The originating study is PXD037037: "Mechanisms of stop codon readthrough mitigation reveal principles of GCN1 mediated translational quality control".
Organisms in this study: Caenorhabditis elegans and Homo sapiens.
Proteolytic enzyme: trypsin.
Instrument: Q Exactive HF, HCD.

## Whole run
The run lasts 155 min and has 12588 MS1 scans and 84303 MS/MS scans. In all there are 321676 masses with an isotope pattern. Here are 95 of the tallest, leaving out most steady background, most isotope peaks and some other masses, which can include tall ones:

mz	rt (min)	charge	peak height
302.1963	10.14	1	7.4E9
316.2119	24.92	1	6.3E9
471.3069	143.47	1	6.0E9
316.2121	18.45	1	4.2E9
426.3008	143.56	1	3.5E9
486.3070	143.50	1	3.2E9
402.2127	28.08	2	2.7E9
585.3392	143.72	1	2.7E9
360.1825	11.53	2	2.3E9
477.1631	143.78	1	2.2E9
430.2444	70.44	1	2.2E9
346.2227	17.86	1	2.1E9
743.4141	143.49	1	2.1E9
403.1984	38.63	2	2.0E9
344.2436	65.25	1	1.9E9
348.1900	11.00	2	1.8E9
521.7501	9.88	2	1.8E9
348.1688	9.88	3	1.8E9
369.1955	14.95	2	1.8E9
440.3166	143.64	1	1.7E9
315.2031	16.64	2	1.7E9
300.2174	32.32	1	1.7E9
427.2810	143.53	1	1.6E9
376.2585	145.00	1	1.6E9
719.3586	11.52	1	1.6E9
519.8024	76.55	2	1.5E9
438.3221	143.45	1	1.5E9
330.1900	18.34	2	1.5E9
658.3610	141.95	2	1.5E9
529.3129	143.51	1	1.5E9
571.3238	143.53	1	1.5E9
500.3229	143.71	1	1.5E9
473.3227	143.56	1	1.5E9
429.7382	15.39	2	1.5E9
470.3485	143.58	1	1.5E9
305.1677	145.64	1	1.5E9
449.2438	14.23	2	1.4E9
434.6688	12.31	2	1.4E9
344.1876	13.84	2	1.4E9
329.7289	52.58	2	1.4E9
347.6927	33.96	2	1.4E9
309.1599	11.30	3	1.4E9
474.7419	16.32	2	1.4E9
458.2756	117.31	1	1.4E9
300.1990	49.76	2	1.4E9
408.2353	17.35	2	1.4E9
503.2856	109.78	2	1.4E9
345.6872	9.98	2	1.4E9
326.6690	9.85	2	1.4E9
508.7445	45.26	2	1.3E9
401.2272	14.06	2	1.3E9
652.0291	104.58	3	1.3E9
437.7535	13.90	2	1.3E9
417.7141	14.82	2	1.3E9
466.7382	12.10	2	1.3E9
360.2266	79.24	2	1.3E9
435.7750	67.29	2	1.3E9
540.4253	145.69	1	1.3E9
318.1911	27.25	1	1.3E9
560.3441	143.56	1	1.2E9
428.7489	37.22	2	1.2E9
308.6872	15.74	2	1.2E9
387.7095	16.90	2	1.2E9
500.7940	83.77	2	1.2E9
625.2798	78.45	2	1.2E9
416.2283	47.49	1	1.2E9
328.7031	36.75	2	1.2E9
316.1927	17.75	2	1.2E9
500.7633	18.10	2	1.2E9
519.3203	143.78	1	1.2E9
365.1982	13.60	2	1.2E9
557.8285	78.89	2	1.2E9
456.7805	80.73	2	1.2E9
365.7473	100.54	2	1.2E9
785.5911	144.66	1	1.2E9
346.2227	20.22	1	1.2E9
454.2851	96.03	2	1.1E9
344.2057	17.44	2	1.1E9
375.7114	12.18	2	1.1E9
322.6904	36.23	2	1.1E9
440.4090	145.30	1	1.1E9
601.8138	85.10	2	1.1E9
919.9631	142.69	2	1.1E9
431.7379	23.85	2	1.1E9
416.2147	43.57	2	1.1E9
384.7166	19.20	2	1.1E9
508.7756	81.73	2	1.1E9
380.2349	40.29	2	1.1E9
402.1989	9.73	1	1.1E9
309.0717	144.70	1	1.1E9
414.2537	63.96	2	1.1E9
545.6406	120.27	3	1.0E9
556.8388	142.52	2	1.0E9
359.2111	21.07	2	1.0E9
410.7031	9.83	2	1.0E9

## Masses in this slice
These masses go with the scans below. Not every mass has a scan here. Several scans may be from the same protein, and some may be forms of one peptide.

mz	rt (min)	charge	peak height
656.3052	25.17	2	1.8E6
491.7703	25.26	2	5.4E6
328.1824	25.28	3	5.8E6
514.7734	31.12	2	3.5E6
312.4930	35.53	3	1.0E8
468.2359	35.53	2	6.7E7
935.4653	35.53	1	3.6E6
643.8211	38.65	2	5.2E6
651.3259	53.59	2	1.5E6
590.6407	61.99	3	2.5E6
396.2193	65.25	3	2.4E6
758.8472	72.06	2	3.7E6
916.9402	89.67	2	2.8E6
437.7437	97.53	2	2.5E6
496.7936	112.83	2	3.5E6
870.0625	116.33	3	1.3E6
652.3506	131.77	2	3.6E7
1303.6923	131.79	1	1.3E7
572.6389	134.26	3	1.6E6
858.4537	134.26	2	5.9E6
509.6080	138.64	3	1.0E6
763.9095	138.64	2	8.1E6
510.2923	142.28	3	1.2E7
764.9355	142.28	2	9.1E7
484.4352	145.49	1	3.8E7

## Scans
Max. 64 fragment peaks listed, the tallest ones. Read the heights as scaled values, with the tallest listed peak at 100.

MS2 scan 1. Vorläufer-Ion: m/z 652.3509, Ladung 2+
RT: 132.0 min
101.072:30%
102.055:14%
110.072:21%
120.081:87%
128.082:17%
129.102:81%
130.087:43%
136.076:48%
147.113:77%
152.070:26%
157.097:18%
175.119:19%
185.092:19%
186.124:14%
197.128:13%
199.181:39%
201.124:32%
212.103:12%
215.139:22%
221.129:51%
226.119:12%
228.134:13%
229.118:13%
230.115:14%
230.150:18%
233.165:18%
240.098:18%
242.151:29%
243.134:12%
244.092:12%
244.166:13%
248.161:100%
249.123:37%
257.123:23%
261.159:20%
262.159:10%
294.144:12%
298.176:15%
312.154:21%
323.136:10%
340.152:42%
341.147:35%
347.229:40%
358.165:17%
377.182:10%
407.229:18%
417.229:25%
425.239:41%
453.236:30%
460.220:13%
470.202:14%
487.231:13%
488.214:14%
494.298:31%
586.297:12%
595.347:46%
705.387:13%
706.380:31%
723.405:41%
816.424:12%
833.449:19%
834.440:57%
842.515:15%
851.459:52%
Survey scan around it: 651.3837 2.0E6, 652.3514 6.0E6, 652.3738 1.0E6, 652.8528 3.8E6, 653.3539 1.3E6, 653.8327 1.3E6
Possible peptides:
  [Gln->pyro-Glu]-QDLIQQTFVTK, probability 99%
Protein: ATP synthase-coupling factor 6, mitochondrial (atp-4, O16517)
Peaks accounted for: Imm-Q (101.07), Imm-F (120.08), y1-H2O (129.10), y1-NH3 (130.09), y1 (147.11), internal-VT (201.12), internal-QT-H2O (212.10), internal-TF-CO (221.13), internal-DL (229.12), internal-QT (230.12), y2-H2O (230.15), internal-IQ (242.15), y2 (248.16), internal-TF (249.12), internal-QQ (257.12), y5 2+ (298.18), a3 (312.15), b3 (340.15), y3 (347.23), internal-QTF (377.18), y7-H2O 2+ (417.23), a4 (425.24), b4 (453.24), y4 (494.30), y5 (595.35), y6-H2O (705.39), y6-NH3 (706.38), y6 (723.41), y7-H2O (833.45), y7-NH3 (834.44), y7 (851.46)

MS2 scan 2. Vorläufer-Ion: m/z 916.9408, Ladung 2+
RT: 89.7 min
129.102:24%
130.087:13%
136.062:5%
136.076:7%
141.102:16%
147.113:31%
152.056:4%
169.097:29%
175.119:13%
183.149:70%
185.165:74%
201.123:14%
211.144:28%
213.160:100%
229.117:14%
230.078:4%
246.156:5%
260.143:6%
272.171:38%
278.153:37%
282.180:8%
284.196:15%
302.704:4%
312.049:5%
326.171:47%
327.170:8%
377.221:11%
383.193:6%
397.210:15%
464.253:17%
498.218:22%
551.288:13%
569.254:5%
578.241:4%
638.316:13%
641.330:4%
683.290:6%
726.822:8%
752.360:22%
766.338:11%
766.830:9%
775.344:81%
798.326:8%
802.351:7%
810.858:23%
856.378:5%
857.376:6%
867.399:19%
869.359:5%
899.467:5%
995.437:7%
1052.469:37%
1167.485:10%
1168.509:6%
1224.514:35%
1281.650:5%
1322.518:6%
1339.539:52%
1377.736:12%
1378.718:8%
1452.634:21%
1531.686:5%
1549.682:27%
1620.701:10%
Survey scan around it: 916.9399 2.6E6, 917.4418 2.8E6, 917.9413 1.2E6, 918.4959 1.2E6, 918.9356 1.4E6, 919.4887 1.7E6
Possible peptides:
  LVAPLDGDGQDNSSSVMK, probability 99%
Protein: Peroxisomal biogenesis factor 3 (prx-3, Q18028)
Peaks accounted for: y1-H2O (129.10), y1-NH3 (130.09), internal-AP-CO (141.10), y1 (147.11), internal-AP (169.10), internal-PL-CO (183.15), a2 (185.17), internal-LD-CO (201.12), internal-PL (211.14), b2 (213.16), internal-LD (229.12), internal-DN (230.08), y2-H2O (260.14), y2 (278.15), internal-APL (282.18), b3 (284.20), internal-PLD (326.17), y3 (377.22), internal-PLDG (383.19), internal-APLD (397.21), y4 (464.25), y9 2+ (498.22), y5 (551.29), y6 (638.32), y14 2+ (726.82), y7 (752.36), y15-H2O 2+ (766.34), y15-NH3 2+ (766.83), y15 2+ (775.34), y16-NH3 2+ (802.35), y16 2+ (810.86), y8 (867.40), y9 (995.44), y10 (1052.47), y11 (1167.49), y12 (1224.51), y13-NH3 (1322.52), y13 (1339.54), y14 (1452.63), y15-H2O (1531.69), y15 (1549.68), y16 (1620.70)

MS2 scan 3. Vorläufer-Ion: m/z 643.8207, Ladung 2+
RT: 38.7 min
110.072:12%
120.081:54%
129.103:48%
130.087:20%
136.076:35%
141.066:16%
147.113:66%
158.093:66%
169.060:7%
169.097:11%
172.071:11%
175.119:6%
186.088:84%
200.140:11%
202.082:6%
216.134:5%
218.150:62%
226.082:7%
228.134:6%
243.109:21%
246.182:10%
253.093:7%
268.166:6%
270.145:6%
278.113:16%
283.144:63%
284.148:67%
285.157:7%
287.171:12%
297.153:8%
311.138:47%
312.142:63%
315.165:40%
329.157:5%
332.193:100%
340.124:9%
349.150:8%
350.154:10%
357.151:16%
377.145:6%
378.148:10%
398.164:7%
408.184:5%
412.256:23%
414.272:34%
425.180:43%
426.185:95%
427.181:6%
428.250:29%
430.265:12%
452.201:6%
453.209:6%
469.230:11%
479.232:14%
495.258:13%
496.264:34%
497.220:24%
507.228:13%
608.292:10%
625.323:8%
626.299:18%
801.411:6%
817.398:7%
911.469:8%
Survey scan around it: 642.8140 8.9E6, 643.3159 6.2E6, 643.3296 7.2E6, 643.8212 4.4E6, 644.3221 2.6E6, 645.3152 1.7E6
Possible peptides:
  NAGNLANSDP[Oxidation]AVK, probability 70%
Protein: ATP synthase-coupling factor 6, mitochondrial (atp-4, O16517), if the peptide is right
Peaks accounted for: y1-H2O (129.10), y1-NH3 (130.09), y1 (147.11), a2 (158.09), b2-NH3 (169.06), b2 (186.09), b3-NH3 (226.08), b3 (243.11), y2 (246.18), internal-GNL (285.16), a4 (329.16), b4-NH3 (340.12), b4 (357.15), y4-H2O (412.26), y4 (430.27), b5-NH3 (453.21), y8 (817.40)

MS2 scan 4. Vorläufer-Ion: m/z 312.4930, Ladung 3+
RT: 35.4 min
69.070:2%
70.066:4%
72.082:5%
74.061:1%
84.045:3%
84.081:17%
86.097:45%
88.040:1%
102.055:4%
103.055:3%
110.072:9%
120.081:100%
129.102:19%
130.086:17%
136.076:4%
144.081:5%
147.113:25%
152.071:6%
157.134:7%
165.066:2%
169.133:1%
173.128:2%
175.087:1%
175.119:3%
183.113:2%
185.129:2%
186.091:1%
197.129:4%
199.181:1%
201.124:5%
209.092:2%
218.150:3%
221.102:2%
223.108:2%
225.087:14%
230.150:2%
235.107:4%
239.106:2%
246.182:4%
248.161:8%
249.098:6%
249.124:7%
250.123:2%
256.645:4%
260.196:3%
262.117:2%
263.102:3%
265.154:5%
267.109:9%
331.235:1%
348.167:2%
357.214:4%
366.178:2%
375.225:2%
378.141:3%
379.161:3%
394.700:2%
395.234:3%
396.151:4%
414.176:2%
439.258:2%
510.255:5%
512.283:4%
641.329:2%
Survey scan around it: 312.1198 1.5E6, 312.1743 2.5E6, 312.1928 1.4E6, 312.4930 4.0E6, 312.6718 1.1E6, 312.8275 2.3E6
Possible peptides:
  FFEHEVK, probability 99%
Protein: V-type proton ATPase subunit (vha-16, Q95YD5)
Peaks accounted for: Imm-V (72.08), y1 2+ (74.06), Imm-E-H2O (84.05), Imm-K-NH3 (84.08), Imm-E (102.06), Imm-H (110.07), Imm-F (120.08), y1-H2O (129.10), y1-NH3 (130.09), y1 (147.11), y2 (246.18), internal-EH-H2O (249.10), y4 2+ (256.65), internal-EH (267.11), internal-HEV-H2O (348.17), y3-H2O (357.21), internal-HEV (366.18), y3 (375.23), internal-EHE-H2O (378.14), y6 2+ (394.70), internal-EHE (396.15), internal-FEH (414.18), y4 (512.28), y5 (641.33)

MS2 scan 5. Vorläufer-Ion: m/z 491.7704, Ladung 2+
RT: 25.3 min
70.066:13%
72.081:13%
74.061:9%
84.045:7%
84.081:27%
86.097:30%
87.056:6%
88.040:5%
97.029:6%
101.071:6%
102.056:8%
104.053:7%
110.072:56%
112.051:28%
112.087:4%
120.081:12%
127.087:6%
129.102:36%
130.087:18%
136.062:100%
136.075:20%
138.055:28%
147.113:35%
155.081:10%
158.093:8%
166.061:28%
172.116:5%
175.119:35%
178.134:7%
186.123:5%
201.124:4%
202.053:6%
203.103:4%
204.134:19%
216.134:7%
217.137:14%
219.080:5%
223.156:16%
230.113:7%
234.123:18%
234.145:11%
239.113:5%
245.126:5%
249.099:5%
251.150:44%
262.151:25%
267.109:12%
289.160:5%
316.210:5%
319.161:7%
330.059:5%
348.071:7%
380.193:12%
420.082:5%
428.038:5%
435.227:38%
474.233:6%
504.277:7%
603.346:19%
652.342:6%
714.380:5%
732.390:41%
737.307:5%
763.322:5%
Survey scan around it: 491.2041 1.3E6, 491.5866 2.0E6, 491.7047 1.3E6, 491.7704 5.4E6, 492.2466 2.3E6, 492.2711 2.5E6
Possible peptides:
  LHEVIESR, probability 99%
Protein: NADAR domain-containing protein (sna-3, Q9GYR5)
Peaks accounted for: Imm-V (72.08), Imm-E-H2O (84.05), Imm-L/I (86.10), Imm-E (102.06), Imm-H (110.07), Imm-R-NH3 (112.09), y1-NH3 (158.09), y1 (175.12), a2 (223.16), y2-NH3 (245.13), b2 (251.15), y2 (262.15), b3 (380.19), y7 2+ (435.23), y4 (504.28), y5 (603.35), y6-H2O (714.38), y6 (732.39)

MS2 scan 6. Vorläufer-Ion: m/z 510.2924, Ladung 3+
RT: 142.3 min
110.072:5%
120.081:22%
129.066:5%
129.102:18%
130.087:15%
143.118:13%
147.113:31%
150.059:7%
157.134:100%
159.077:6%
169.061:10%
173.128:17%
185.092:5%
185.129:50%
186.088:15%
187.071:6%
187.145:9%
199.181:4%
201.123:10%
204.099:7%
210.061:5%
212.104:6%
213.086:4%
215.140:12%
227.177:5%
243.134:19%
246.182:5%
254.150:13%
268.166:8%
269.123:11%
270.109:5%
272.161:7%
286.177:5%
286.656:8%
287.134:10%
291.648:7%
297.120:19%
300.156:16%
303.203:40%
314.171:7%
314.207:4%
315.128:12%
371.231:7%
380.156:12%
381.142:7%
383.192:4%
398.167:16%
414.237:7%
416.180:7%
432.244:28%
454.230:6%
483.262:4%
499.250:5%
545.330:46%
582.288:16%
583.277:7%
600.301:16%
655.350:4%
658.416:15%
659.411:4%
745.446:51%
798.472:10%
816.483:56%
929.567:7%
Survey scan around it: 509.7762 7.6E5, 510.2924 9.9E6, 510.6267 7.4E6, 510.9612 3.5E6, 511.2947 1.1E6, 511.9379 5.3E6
Possible peptides:
  ALEGQTLASLLEGVK, probability 99%
Protein: ATP synthase-coupling factor 6, mitochondrial (atp-4, O16517)
Peaks accounted for: y1-H2O (129.10), y1-NH3 (130.09), y1 (147.11), a2 (157.13), internal-AS (159.08), internal-EG-H2O (169.06), internal-SL-CO (173.13), b2 (185.13), internal-GQ (186.09), internal-EG (187.07), internal-TL-CO (187.15), internal-LL-CO (199.18), internal-SL (201.12), internal-TL (215.14), internal-LL (227.18), internal-LE (243.13), y2 (246.18), internal-LAS-H2O (254.15), internal-GQT-H2O (269.12), internal-LAS (272.16), a3 (286.18), internal-GQT (287.13), internal-EGQ-H2O (297.12), internal-LEG (300.16), y3 (303.20), b3 (314.17), internal-SLL (314.21), internal-EGQ (315.13), y4-H2O (414.24), internal-EGQT (416.18), y4 (432.24), b5 (499.25), y5 (545.33), b6-H2O (582.29), b6-NH3 (583.28), b6 (600.30), y6 (658.42), y7 (745.45), y8-H2O (798.47), y8 (816.48), y9 (929.57)

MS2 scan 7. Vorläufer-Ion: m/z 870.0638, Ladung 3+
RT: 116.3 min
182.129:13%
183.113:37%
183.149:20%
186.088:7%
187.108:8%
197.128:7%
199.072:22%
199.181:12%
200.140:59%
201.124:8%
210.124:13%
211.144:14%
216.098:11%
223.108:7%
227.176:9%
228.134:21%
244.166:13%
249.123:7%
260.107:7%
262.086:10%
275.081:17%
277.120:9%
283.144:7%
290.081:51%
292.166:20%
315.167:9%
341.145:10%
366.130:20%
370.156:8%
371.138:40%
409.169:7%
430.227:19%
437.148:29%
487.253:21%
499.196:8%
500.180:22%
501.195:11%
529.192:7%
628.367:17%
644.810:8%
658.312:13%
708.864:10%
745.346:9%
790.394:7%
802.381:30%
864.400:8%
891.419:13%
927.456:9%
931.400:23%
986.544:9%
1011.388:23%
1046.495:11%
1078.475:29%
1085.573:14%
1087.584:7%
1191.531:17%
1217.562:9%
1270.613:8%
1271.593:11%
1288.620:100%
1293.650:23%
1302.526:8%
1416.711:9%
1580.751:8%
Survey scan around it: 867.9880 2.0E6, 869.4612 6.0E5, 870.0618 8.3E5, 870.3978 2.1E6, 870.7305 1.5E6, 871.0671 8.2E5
Possible peptides:
  QVC[Carbamidomethyl]EFYSDYKPLFEGSGNGPGEK, probability 99%
Protein: V-type proton ATPase subunit (vha-16, Q95YD5)
Peaks accounted for: internal-PL-CO (183.15), a2 (200.14), b2-H2O (210.12), internal-PL (211.14), b2 (228.13), internal-EF-CO (249.12), internal-VC[Carbamidomethyl] (260.11), internal-C[Carbamidomethyl]E-CO (262.09), internal-EF (277.12), internal-C[Carbamidomethyl]E (290.08), internal-YK (292.17), y3-H2O (315.17), internal-GPGE (341.15), internal-YSD (366.13), b3-H2O (370.16), b3-NH3 (371.14), y4 (430.23), internal-C[Carbamidomethyl]EF (437.15), y5 (487.25), b4-H2O (499.20), b4-NH3 (500.18), internal-YSDY (529.19), y13 2+ (644.81), y7 (658.31), y14 2+ (708.86), y8 (745.35), y15 2+ (790.39), y9 (802.38), parent-NH3 3+ (864.40), y17 2+ (891.42), y10 (931.40), b8-H2O (1011.39), y19 2+ (1046.50), y11 (1078.48), y13-H2O (1270.61), y13-NH3 (1271.59), y13 (1288.62), b10-H2O (1302.53), y14 (1416.71)

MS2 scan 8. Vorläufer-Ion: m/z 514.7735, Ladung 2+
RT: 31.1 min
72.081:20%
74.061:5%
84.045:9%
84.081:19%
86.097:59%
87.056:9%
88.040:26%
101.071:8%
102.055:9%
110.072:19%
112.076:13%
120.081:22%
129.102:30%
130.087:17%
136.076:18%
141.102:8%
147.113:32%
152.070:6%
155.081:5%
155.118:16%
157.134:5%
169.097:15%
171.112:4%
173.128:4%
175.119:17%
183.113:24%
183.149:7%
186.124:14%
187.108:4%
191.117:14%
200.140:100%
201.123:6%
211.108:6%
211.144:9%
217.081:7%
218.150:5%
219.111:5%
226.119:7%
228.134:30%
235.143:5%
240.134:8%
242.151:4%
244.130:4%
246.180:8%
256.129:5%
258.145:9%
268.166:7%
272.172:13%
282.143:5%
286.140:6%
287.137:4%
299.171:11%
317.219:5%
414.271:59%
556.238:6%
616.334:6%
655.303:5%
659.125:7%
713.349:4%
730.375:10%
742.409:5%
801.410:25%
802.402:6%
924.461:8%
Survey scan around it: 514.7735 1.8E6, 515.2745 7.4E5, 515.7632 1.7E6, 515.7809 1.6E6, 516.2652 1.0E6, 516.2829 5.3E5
Possible peptides:
  NLANSDPAVK, probability 99%
Protein: ATP synthase-coupling factor 6, mitochondrial (atp-4, O16517)
Peaks accounted for: Imm-V (72.08), Imm-K-NH3 (84.08), Imm-L/I (86.10), a1 (87.06), Imm-D (88.04), y1-H2O (129.10), y1-NH3 (130.09), internal-PA-CO (141.10), y1 (147.11), internal-PA (169.10), internal-AV (171.11), a2 (200.14), b2-NH3 (211.11), b2 (228.13), y2 (246.18), internal-PAV (268.17), b3-NH3 (282.14), b3 (299.17), y3 (317.22), y4 (414.27), y6 (616.33), y7-NH3 (713.35), y7 (730.38), y8 (801.41)

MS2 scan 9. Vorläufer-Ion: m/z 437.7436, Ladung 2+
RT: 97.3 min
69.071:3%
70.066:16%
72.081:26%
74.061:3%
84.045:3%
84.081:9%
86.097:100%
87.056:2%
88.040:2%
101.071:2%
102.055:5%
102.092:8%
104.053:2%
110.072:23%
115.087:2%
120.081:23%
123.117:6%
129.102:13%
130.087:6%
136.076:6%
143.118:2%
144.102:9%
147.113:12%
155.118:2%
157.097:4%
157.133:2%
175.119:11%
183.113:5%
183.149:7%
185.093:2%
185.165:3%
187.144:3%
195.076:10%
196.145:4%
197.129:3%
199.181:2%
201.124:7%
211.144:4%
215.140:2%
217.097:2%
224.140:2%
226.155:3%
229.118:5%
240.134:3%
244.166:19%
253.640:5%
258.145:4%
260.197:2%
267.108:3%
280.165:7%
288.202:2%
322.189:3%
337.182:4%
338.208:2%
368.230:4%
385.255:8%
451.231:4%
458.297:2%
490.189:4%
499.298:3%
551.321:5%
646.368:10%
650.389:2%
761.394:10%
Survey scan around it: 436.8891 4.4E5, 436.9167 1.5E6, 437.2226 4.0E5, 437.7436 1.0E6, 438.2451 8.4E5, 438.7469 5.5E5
Possible peptides:
  IDFNPLR, probability 99%
Protein: Galactokinase (tag-96, O01969)
Peaks accounted for: Imm-P (70.07), Imm-L/I (86.10), Imm-N (87.06), Imm-D (88.04), Imm-F (120.08), y1 (175.12), internal-PL-CO (183.15), a2 (201.12), internal-PL (211.14), b2 (229.12), y2 (288.20), y3-NH3 (368.23), y3 (385.26), y4 (499.30), y5 (646.37), y6 (761.39)

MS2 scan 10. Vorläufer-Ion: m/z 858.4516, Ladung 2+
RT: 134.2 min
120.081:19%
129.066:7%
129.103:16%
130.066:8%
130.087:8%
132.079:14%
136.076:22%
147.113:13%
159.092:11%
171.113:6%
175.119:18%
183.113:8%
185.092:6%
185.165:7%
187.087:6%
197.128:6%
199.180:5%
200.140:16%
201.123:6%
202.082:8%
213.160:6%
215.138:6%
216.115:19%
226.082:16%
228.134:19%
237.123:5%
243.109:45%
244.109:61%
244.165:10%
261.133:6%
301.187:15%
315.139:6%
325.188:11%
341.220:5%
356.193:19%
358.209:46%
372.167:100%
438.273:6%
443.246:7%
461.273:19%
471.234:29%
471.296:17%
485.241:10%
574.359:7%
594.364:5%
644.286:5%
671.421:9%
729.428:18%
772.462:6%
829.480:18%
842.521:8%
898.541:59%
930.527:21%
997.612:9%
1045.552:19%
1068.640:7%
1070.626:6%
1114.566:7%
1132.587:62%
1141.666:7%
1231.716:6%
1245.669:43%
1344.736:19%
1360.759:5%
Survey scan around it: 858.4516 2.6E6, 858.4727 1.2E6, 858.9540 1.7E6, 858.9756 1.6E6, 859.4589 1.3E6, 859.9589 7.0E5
Possible peptides:
  GWQVISDTGTSLIGGPK, probability 99%
Protein: Peptidase A1 domain-containing protein (asp-2, Q86NE0)
Peaks accounted for: y1-H2O (129.10), y1-NH3 (130.09), y1 (147.11), Imm-W (159.09), internal-IG (171.11), internal-IS-H2O (183.11), internal-VI-CO (185.17), internal-QV-CO (200.14), internal-IS (201.12), internal-VI (213.16), a2 (216.12), internal-QV (228.13), b2 (244.11), y2 (244.17), y3 (301.19), internal-IGGP (325.19), internal-QVI (341.22), y4 (358.21), b3 (372.17), b4 (471.23), y5 (471.30), y8 (772.46), y9 (829.48), y10 (930.53), y11 (1045.55), y12-H2O (1114.57), y12 (1132.59), y13 (1245.67), y14 (1344.74)
Apparently also in the isolation window: NQLEYAVPGGLIGVGTK (2+), giving b2 (243.11), b3 (356.19), y5 (461.27), y6 (574.36), y10 (898.54), y11 (997.61), y12 (1068.64)

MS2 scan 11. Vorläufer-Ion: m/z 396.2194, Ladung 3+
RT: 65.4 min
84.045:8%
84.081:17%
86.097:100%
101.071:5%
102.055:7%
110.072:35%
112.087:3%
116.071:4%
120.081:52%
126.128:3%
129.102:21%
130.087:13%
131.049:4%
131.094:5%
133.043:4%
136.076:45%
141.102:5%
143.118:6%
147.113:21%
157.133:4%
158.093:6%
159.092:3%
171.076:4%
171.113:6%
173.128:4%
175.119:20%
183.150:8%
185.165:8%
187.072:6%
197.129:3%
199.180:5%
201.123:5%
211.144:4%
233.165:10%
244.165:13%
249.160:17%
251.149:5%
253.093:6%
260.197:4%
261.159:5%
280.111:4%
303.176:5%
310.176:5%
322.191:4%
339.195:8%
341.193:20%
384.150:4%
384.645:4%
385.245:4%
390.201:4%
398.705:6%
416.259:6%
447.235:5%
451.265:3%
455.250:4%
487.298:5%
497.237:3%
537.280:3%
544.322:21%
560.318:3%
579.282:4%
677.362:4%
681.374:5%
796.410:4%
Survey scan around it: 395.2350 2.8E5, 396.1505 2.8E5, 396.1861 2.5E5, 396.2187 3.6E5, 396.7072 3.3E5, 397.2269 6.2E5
Possible peptides:
  LYLDHGALGAR as its M+1 isotope, probability 99%
Protein: Galactokinase (tag-96, O01969)
Peaks accounted for: Imm-L/I (86.10), Imm-H (110.07), Imm-R-NH3 (112.09), Imm-Y (136.08), internal-LG-CO (143.12), y1-NH3 (158.09), internal-LG (171.11), y1 (175.12), a2 (249.16), internal-DH (253.09), y3 (303.18), y7 2+ (341.19), y8-NH3 2+ (390.20), y8 2+ (398.71), y4 (416.26), y9 2+ (455.25), y5 (487.30), y6 (544.32), y7 (681.37), y8 (796.41)

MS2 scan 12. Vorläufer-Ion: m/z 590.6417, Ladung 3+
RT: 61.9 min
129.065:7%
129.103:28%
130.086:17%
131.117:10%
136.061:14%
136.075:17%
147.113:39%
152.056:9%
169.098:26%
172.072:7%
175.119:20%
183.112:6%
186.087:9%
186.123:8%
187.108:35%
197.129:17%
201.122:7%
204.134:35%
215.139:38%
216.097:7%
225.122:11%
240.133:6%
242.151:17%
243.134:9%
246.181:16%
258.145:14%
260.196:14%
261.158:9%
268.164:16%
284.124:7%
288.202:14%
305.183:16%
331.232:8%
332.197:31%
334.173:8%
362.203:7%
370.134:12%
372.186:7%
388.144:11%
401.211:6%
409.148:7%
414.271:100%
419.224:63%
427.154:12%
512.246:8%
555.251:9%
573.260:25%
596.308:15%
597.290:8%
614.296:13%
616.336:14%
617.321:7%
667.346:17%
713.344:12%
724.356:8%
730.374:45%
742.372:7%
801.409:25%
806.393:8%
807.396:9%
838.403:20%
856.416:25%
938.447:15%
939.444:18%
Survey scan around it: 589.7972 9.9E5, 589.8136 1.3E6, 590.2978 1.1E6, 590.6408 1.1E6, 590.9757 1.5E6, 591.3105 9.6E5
Relative to scan 8, this peptide measures about 741.37 Da heavier. Shared peaks include scan 8's y1, y2, y4, y6, y7 and y8.
Possible peptides:
  EIAK[Carboxymethyl]NAGNLANSDPAVK, probability 70%
Protein: ATP synthase-coupling factor 6, mitochondrial (atp-4, O16517), if the peptide is right
Peaks accounted for: internal-AG (129.07), y1-H2O (129.10), y1-NH3 (130.09), y1 (147.11), internal-PA (169.10), internal-GN (172.07), internal-NA (186.09), a2 (215.14), b2-H2O (225.12), b2 (243.13), y2 (246.18), internal-AK[Carboxymethyl] (258.15), internal-PAV (268.16), internal-DPA (284.12), b6-H2O 2+ (334.17), internal-AK[Carboxymethyl]N (372.19), internal-ANSD (388.14), y8 2+ (401.21), y4 (414.27), b5-H2O (596.31), b5-NH3 (597.29), y6 (616.34), b6-H2O (667.35), y7-NH3 (713.34), b7-H2O (724.36), y7 (730.37), b7 (742.37), y8 (801.41), b8-H2O (838.40), b8 (856.42)

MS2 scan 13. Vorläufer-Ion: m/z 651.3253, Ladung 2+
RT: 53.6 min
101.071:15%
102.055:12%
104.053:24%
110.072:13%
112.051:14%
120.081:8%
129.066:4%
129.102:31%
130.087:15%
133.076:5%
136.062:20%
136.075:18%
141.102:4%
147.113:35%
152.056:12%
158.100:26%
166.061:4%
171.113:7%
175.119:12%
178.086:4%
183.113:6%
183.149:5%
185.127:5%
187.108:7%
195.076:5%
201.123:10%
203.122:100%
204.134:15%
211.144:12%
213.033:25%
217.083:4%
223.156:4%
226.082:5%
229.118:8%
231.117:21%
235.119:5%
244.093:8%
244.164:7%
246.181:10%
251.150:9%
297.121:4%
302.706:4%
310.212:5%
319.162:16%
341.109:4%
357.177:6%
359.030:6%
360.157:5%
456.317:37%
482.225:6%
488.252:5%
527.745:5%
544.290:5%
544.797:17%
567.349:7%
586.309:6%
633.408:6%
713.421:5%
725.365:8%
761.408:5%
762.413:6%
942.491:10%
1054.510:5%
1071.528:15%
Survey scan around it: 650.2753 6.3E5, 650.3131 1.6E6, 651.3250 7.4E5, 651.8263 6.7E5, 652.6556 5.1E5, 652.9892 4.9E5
Possible peptides:
  MVENDEQPLVK, probability 99%
Protein: Peroxisomal biogenesis factor 3 (prx-3, Q18028)
Peaks accounted for: Imm-Q (101.07), Imm-E (102.06), Imm-M (104.05), y1-H2O (129.10), y1-NH3 (130.09), y1 (147.11), a2 (203.12), b2 (231.12), y2 (246.18), internal-PLV (310.21), b3 (360.16), y4 (456.32), y5-NH3 (567.35), y6 (713.42), y8 (942.49), y9-NH3 (1054.51), y9 (1071.53)

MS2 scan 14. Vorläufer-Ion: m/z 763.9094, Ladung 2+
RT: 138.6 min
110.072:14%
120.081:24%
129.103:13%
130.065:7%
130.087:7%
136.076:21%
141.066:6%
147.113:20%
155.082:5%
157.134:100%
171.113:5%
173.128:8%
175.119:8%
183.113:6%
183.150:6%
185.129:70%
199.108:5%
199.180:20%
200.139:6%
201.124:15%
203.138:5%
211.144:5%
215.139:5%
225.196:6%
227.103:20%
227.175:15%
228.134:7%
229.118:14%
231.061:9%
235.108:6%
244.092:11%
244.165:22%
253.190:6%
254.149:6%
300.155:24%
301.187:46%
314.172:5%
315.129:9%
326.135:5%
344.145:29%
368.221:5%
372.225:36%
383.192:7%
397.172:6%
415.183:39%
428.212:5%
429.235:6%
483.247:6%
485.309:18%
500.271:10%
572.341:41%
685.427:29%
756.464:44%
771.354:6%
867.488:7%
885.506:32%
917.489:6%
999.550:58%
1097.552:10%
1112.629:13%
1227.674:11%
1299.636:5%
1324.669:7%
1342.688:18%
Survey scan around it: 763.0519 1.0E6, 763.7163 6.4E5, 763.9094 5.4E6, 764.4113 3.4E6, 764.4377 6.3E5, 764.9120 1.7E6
Possible peptides:
  ALDDLNEALSLAGPK, probability 99%
Protein: Tetratricopeptide repeat protein 36 (ttc-36, Q20683)
Peaks accounted for: y1-H2O (129.10), y1-NH3 (130.09), y1 (147.11), internal-GP (155.08), a2 (157.13), internal-LS-CO (173.13), internal-LS-H2O (183.11), b2 (185.13), internal-LN-CO (200.14), internal-LS (201.12), internal-LN (228.13), internal-LD (229.12), internal-DD (231.06), internal-NE (244.09), y2 (244.17), b3 (300.16), y3 (301.19), internal-EAL (314.17), internal-NEA (315.13), internal-LDD (344.15), y4 (372.23), b4-H2O (397.17), b4 (415.18), internal-LNEA (428.21), y5 (485.31), y6 (572.34), y7 (685.43), y8 (756.46), b7 (771.35), y9-H2O (867.49), y9 (885.51), y10 (999.55), y11 (1112.63), y13-H2O (1324.67), y13 (1342.69)

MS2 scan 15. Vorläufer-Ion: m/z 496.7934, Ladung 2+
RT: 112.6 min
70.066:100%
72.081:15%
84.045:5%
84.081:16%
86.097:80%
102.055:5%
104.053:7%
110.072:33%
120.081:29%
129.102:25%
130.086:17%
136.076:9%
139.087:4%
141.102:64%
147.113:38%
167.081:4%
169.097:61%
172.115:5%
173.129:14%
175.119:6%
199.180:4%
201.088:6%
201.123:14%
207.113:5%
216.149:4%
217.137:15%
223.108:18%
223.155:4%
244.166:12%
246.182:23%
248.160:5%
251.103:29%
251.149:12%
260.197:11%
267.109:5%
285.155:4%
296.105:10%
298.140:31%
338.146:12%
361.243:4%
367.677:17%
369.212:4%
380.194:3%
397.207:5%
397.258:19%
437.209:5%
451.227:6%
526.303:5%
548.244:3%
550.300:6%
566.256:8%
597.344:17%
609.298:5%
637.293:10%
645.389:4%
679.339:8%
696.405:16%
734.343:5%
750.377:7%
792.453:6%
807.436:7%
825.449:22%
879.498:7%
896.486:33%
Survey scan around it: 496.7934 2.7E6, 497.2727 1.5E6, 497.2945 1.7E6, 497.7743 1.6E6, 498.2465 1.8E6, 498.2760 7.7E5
Possible peptides:
  ISFNGLLTK, probability 85%
Protein: Peroxisomal biogenesis factor 3 (prx-3, Q18028)
Peaks accounted for: Imm-K-NH3 (84.08), Imm-L/I (86.10), Imm-F (120.08), y1-H2O (129.10), y1-NH3 (130.09), y1 (147.11), a2 (173.13), b2 (201.12), y2 (248.16), internal-NGL (285.16), y3 (361.24), y6 (645.39), y7 (792.45), y8 (879.50)

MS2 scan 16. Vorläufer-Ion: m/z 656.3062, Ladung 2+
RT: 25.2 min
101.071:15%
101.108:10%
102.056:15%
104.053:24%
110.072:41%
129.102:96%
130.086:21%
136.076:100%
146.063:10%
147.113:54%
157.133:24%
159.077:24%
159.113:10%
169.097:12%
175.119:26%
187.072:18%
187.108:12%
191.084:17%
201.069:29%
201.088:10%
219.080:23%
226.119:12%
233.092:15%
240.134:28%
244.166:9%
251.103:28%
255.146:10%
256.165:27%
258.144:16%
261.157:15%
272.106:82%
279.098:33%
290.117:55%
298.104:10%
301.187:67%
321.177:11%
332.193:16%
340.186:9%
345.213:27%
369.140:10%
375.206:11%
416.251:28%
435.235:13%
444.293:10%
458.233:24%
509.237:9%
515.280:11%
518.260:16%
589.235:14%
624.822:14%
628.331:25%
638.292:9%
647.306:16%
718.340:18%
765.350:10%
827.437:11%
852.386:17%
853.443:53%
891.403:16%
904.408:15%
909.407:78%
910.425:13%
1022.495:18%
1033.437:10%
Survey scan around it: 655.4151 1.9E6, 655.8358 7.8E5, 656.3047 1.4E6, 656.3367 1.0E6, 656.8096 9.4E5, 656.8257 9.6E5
Possible peptides:
  MSAIGSGSYHSSK, probability 99%
Protein: Peptidase A1 domain-containing protein (asp-2, Q86NE0)
Peaks accounted for: Imm-K (101.11), Imm-M (104.05), Imm-H (110.07), y1-H2O (129.10), y1-NH3 (130.09), Imm-Y (136.08), y1 (147.11), internal-SA (159.08), a2 (191.08), b2-H2O (201.07), b2 (219.08), internal-SY-H2O (233.09), internal-IGS-H2O (240.13), internal-SY (251.10), internal-IGS (258.14), b3-H2O (272.11), b3 (290.12), y3 (321.18), y4 (458.23), y7 (765.35), y8 (852.39), y9-H2O (891.40), y9 (909.41), y10 (1022.50)

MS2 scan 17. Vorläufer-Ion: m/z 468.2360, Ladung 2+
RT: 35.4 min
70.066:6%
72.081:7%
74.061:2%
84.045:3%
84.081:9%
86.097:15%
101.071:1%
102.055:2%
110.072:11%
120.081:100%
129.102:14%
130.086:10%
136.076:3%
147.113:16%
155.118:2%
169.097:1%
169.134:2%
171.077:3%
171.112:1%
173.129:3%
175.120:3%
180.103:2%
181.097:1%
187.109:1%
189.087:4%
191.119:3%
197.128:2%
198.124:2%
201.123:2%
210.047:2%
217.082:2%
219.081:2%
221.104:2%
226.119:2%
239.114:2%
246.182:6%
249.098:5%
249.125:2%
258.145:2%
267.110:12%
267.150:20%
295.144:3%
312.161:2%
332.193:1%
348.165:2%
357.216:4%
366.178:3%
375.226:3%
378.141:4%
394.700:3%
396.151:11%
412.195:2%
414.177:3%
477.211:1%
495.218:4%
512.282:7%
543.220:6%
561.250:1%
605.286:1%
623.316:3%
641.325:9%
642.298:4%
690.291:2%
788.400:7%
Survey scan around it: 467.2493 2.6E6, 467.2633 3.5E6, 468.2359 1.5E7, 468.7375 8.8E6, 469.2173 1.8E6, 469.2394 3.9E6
Same neutral mass as scan 4, at another charge and at about the same time. Shared peaks include scan 4's y1, y2, y3, y4, y5 and y6 2+.
Possible peptides:
  FFEHEVK, probability 99%
Protein: V-type proton ATPase subunit (vha-16, Q95YD5)
Peaks accounted for: Imm-V (72.08), Imm-E-H2O (84.05), Imm-K-NH3 (84.08), Imm-E (102.06), Imm-H (110.07), Imm-F (120.08), y1-H2O (129.10), y1-NH3 (130.09), y1 (147.11), internal-EH-CO (239.11), y2 (246.18), internal-EH-H2O (249.10), internal-EH (267.11), a2 (267.15), b2 (295.14), y5-H2O 2+ (312.16), internal-HEV-H2O (348.17), y3-H2O (357.22), internal-HEV (366.18), y3 (375.23), internal-EHE-H2O (378.14), y6 2+ (394.70), internal-EHE (396.15), internal-FEH (414.18), internal-EHEV (495.22), y4 (512.28), internal-FEHE (543.22), b4 (561.25), y5-H2O (623.32), y5 (641.33), b5 (690.29), y6 (788.40)

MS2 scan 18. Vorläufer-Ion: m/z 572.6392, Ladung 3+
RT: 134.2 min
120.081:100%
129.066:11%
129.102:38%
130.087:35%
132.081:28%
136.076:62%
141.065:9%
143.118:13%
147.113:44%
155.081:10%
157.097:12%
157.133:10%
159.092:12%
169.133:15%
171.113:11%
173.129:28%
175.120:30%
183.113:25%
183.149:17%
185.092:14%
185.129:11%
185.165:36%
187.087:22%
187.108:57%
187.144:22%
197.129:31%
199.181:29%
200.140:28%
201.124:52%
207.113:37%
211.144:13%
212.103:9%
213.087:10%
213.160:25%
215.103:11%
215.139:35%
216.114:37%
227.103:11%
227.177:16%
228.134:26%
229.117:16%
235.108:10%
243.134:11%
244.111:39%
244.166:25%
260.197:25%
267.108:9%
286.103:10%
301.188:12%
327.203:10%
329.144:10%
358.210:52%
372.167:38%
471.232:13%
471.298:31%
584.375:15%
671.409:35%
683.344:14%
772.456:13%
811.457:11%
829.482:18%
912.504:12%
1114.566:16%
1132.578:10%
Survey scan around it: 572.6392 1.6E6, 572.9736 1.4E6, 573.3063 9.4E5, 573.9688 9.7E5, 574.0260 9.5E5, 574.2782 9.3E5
Same neutral mass as scan 10, in a different charge state and at about the same time. The peaks in common include that scan's y1, y2, y3, y4, y5, y8, y9 and y12.
Possible peptides:
  GWQVISDTGTSLIGGPK, probability 99%
Protein: Peptidase A1 domain-containing protein (asp-2, Q86NE0)
Peaks accounted for: y1-H2O (129.10), y1-NH3 (130.09), y1 (147.11), Imm-W (159.09), internal-GGP (212.10), a2 (216.11), internal-IGG (228.13), b2 (244.11), y2 (244.17), y3 (301.19), y7-H2O 2+ (327.20), y4 (358.21), b3 (372.17), b4 (471.23), y5 (471.30), y6 (584.38), y7 (671.41), y8 (772.46), y9-H2O (811.46), y9 (829.48), y10-H2O (912.50), y12-H2O (1114.57), y12 (1132.58)

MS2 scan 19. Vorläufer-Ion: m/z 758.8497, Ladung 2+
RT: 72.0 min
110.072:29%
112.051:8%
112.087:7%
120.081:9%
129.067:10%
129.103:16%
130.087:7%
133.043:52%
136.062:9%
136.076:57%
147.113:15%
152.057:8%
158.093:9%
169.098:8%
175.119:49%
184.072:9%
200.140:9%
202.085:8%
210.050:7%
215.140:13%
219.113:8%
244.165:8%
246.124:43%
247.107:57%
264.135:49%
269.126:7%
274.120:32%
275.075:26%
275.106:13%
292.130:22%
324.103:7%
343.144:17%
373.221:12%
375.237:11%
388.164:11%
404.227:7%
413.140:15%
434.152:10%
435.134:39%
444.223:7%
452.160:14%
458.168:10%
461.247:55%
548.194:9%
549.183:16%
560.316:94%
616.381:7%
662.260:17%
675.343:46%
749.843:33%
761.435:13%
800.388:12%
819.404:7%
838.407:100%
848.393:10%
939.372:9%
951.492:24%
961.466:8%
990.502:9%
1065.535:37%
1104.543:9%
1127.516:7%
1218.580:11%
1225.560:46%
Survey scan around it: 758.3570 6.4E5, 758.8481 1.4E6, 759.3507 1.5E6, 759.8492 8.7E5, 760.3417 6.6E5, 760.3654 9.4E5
Possible peptides:
  QYC[Carbamidomethyl]NIYDVGTQR, probability 99%
Protein: Peptidase A1 domain-containing protein (asp-2, Q86NE0)
Peaks accounted for: Imm-R-NH3 (112.09), Imm-C(cam) (133.04), Imm-Y (136.08), y1-NH3 (158.09), y1 (175.12), a2 (264.14), b2-H2O (274.12), b2-NH3 (275.11), b2 (292.13), internal-YC[Carbamidomethyl] (324.10), internal-C[Carbamidomethyl]NI (388.16), y3 (404.23), b3-H2O (434.15), b3-NH3 (435.13), y4-NH3 (444.22), b3 (452.16), y4 (461.25), b4-H2O (548.19), y5 (560.32), b5-NH3 (662.26), y6 (675.34), parent-H2O 2+ (749.84), y7 (838.41), b7-H2O (939.37), y8 (951.49), y9 (1065.54), y10 (1225.56)

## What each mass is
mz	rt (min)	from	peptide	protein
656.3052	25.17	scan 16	MSAIGSGSYHSSK	asp-2
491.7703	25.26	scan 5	LHEVIESR	sna-3
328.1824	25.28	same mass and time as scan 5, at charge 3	LHEVIESR	sna-3
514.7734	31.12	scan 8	NLANSDPAVK	atp-4
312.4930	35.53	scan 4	FFEHEVK	vha-16
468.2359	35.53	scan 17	FFEHEVK	vha-16
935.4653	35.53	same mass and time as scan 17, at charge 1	FFEHEVK	vha-16
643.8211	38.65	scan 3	NAGNLANSDP[Oxidation]AVK (uncertain)	atp-4, if the peptide is right
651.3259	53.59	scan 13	MVENDEQPLVK	prx-3
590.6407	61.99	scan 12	EIAK[Carboxymethyl]NAGNLANSDPAVK (uncertain)	atp-4, if the peptide is right
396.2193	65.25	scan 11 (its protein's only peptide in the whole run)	LYLDHGALGAR as its M+1 isotope	tag-96 (rests on one peptide)
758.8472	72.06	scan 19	QYC[Carbamidomethyl]NIYDVGTQR	asp-2
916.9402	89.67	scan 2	LVAPLDGDGQDNSSSVMK	prx-3
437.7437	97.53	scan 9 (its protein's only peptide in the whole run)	IDFNPLR	tag-96 (rests on one peptide)
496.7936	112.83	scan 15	ISFNGLLTK	prx-3
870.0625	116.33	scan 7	QVC[Carbamidomethyl]EFYSDYKPLFEGSGNGPGEK	vha-16
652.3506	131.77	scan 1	[Gln->pyro-Glu]-QDLIQQTFVTK	atp-4
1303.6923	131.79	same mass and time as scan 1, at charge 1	[Gln->pyro-Glu]-QDLIQQTFVTK	atp-4
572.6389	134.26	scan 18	GWQVISDTGTSLIGGPK	asp-2
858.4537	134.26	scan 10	GWQVISDTGTSLIGGPK	asp-2
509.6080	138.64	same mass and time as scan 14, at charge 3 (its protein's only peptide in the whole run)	ALDDLNEALSLAGPK	ttc-36 (rests on one peptide)
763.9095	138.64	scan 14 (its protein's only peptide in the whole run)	ALDDLNEALSLAGPK	ttc-36 (rests on one peptide)
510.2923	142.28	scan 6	ALEGQTLASLLEGVK	atp-4
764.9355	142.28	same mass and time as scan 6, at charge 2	ALEGQTLASLLEGVK	atp-4
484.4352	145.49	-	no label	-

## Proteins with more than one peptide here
- Scans 1, 6 and 8: 3 peptides of ATP synthase-coupling factor 6, mitochondrial (atp-4, O16517). These scans cover residues 19-29, 39-48 and 89-103 of its 129 residues. Scans 3 and 12 may belong here too.
- Scans 2, 13 and 15: 3 peptides of Peroxisomal biogenesis factor 3 (prx-3, Q18028). These scans cover residues 245-271 and 303-313 of its 353 residues.
- Scans 4, 7 and 17: 2 peptides of V-type proton ATPase subunit (vha-16, Q95YD5). These scans cover residues 263-285 and 291-297 of its 348 residues.
- Scans 9 and 11: 2 peptides of Galactokinase (tag-96, O01969). These scans cover residues 195-201 and 369-379 of its 422 residues.
- Scans 10, 16, 18 and 19: 3 peptides of Peptidase A1 domain-containing protein (asp-2, Q86NE0). These scans cover residues 295-324 and 408-419 of its 429 residues.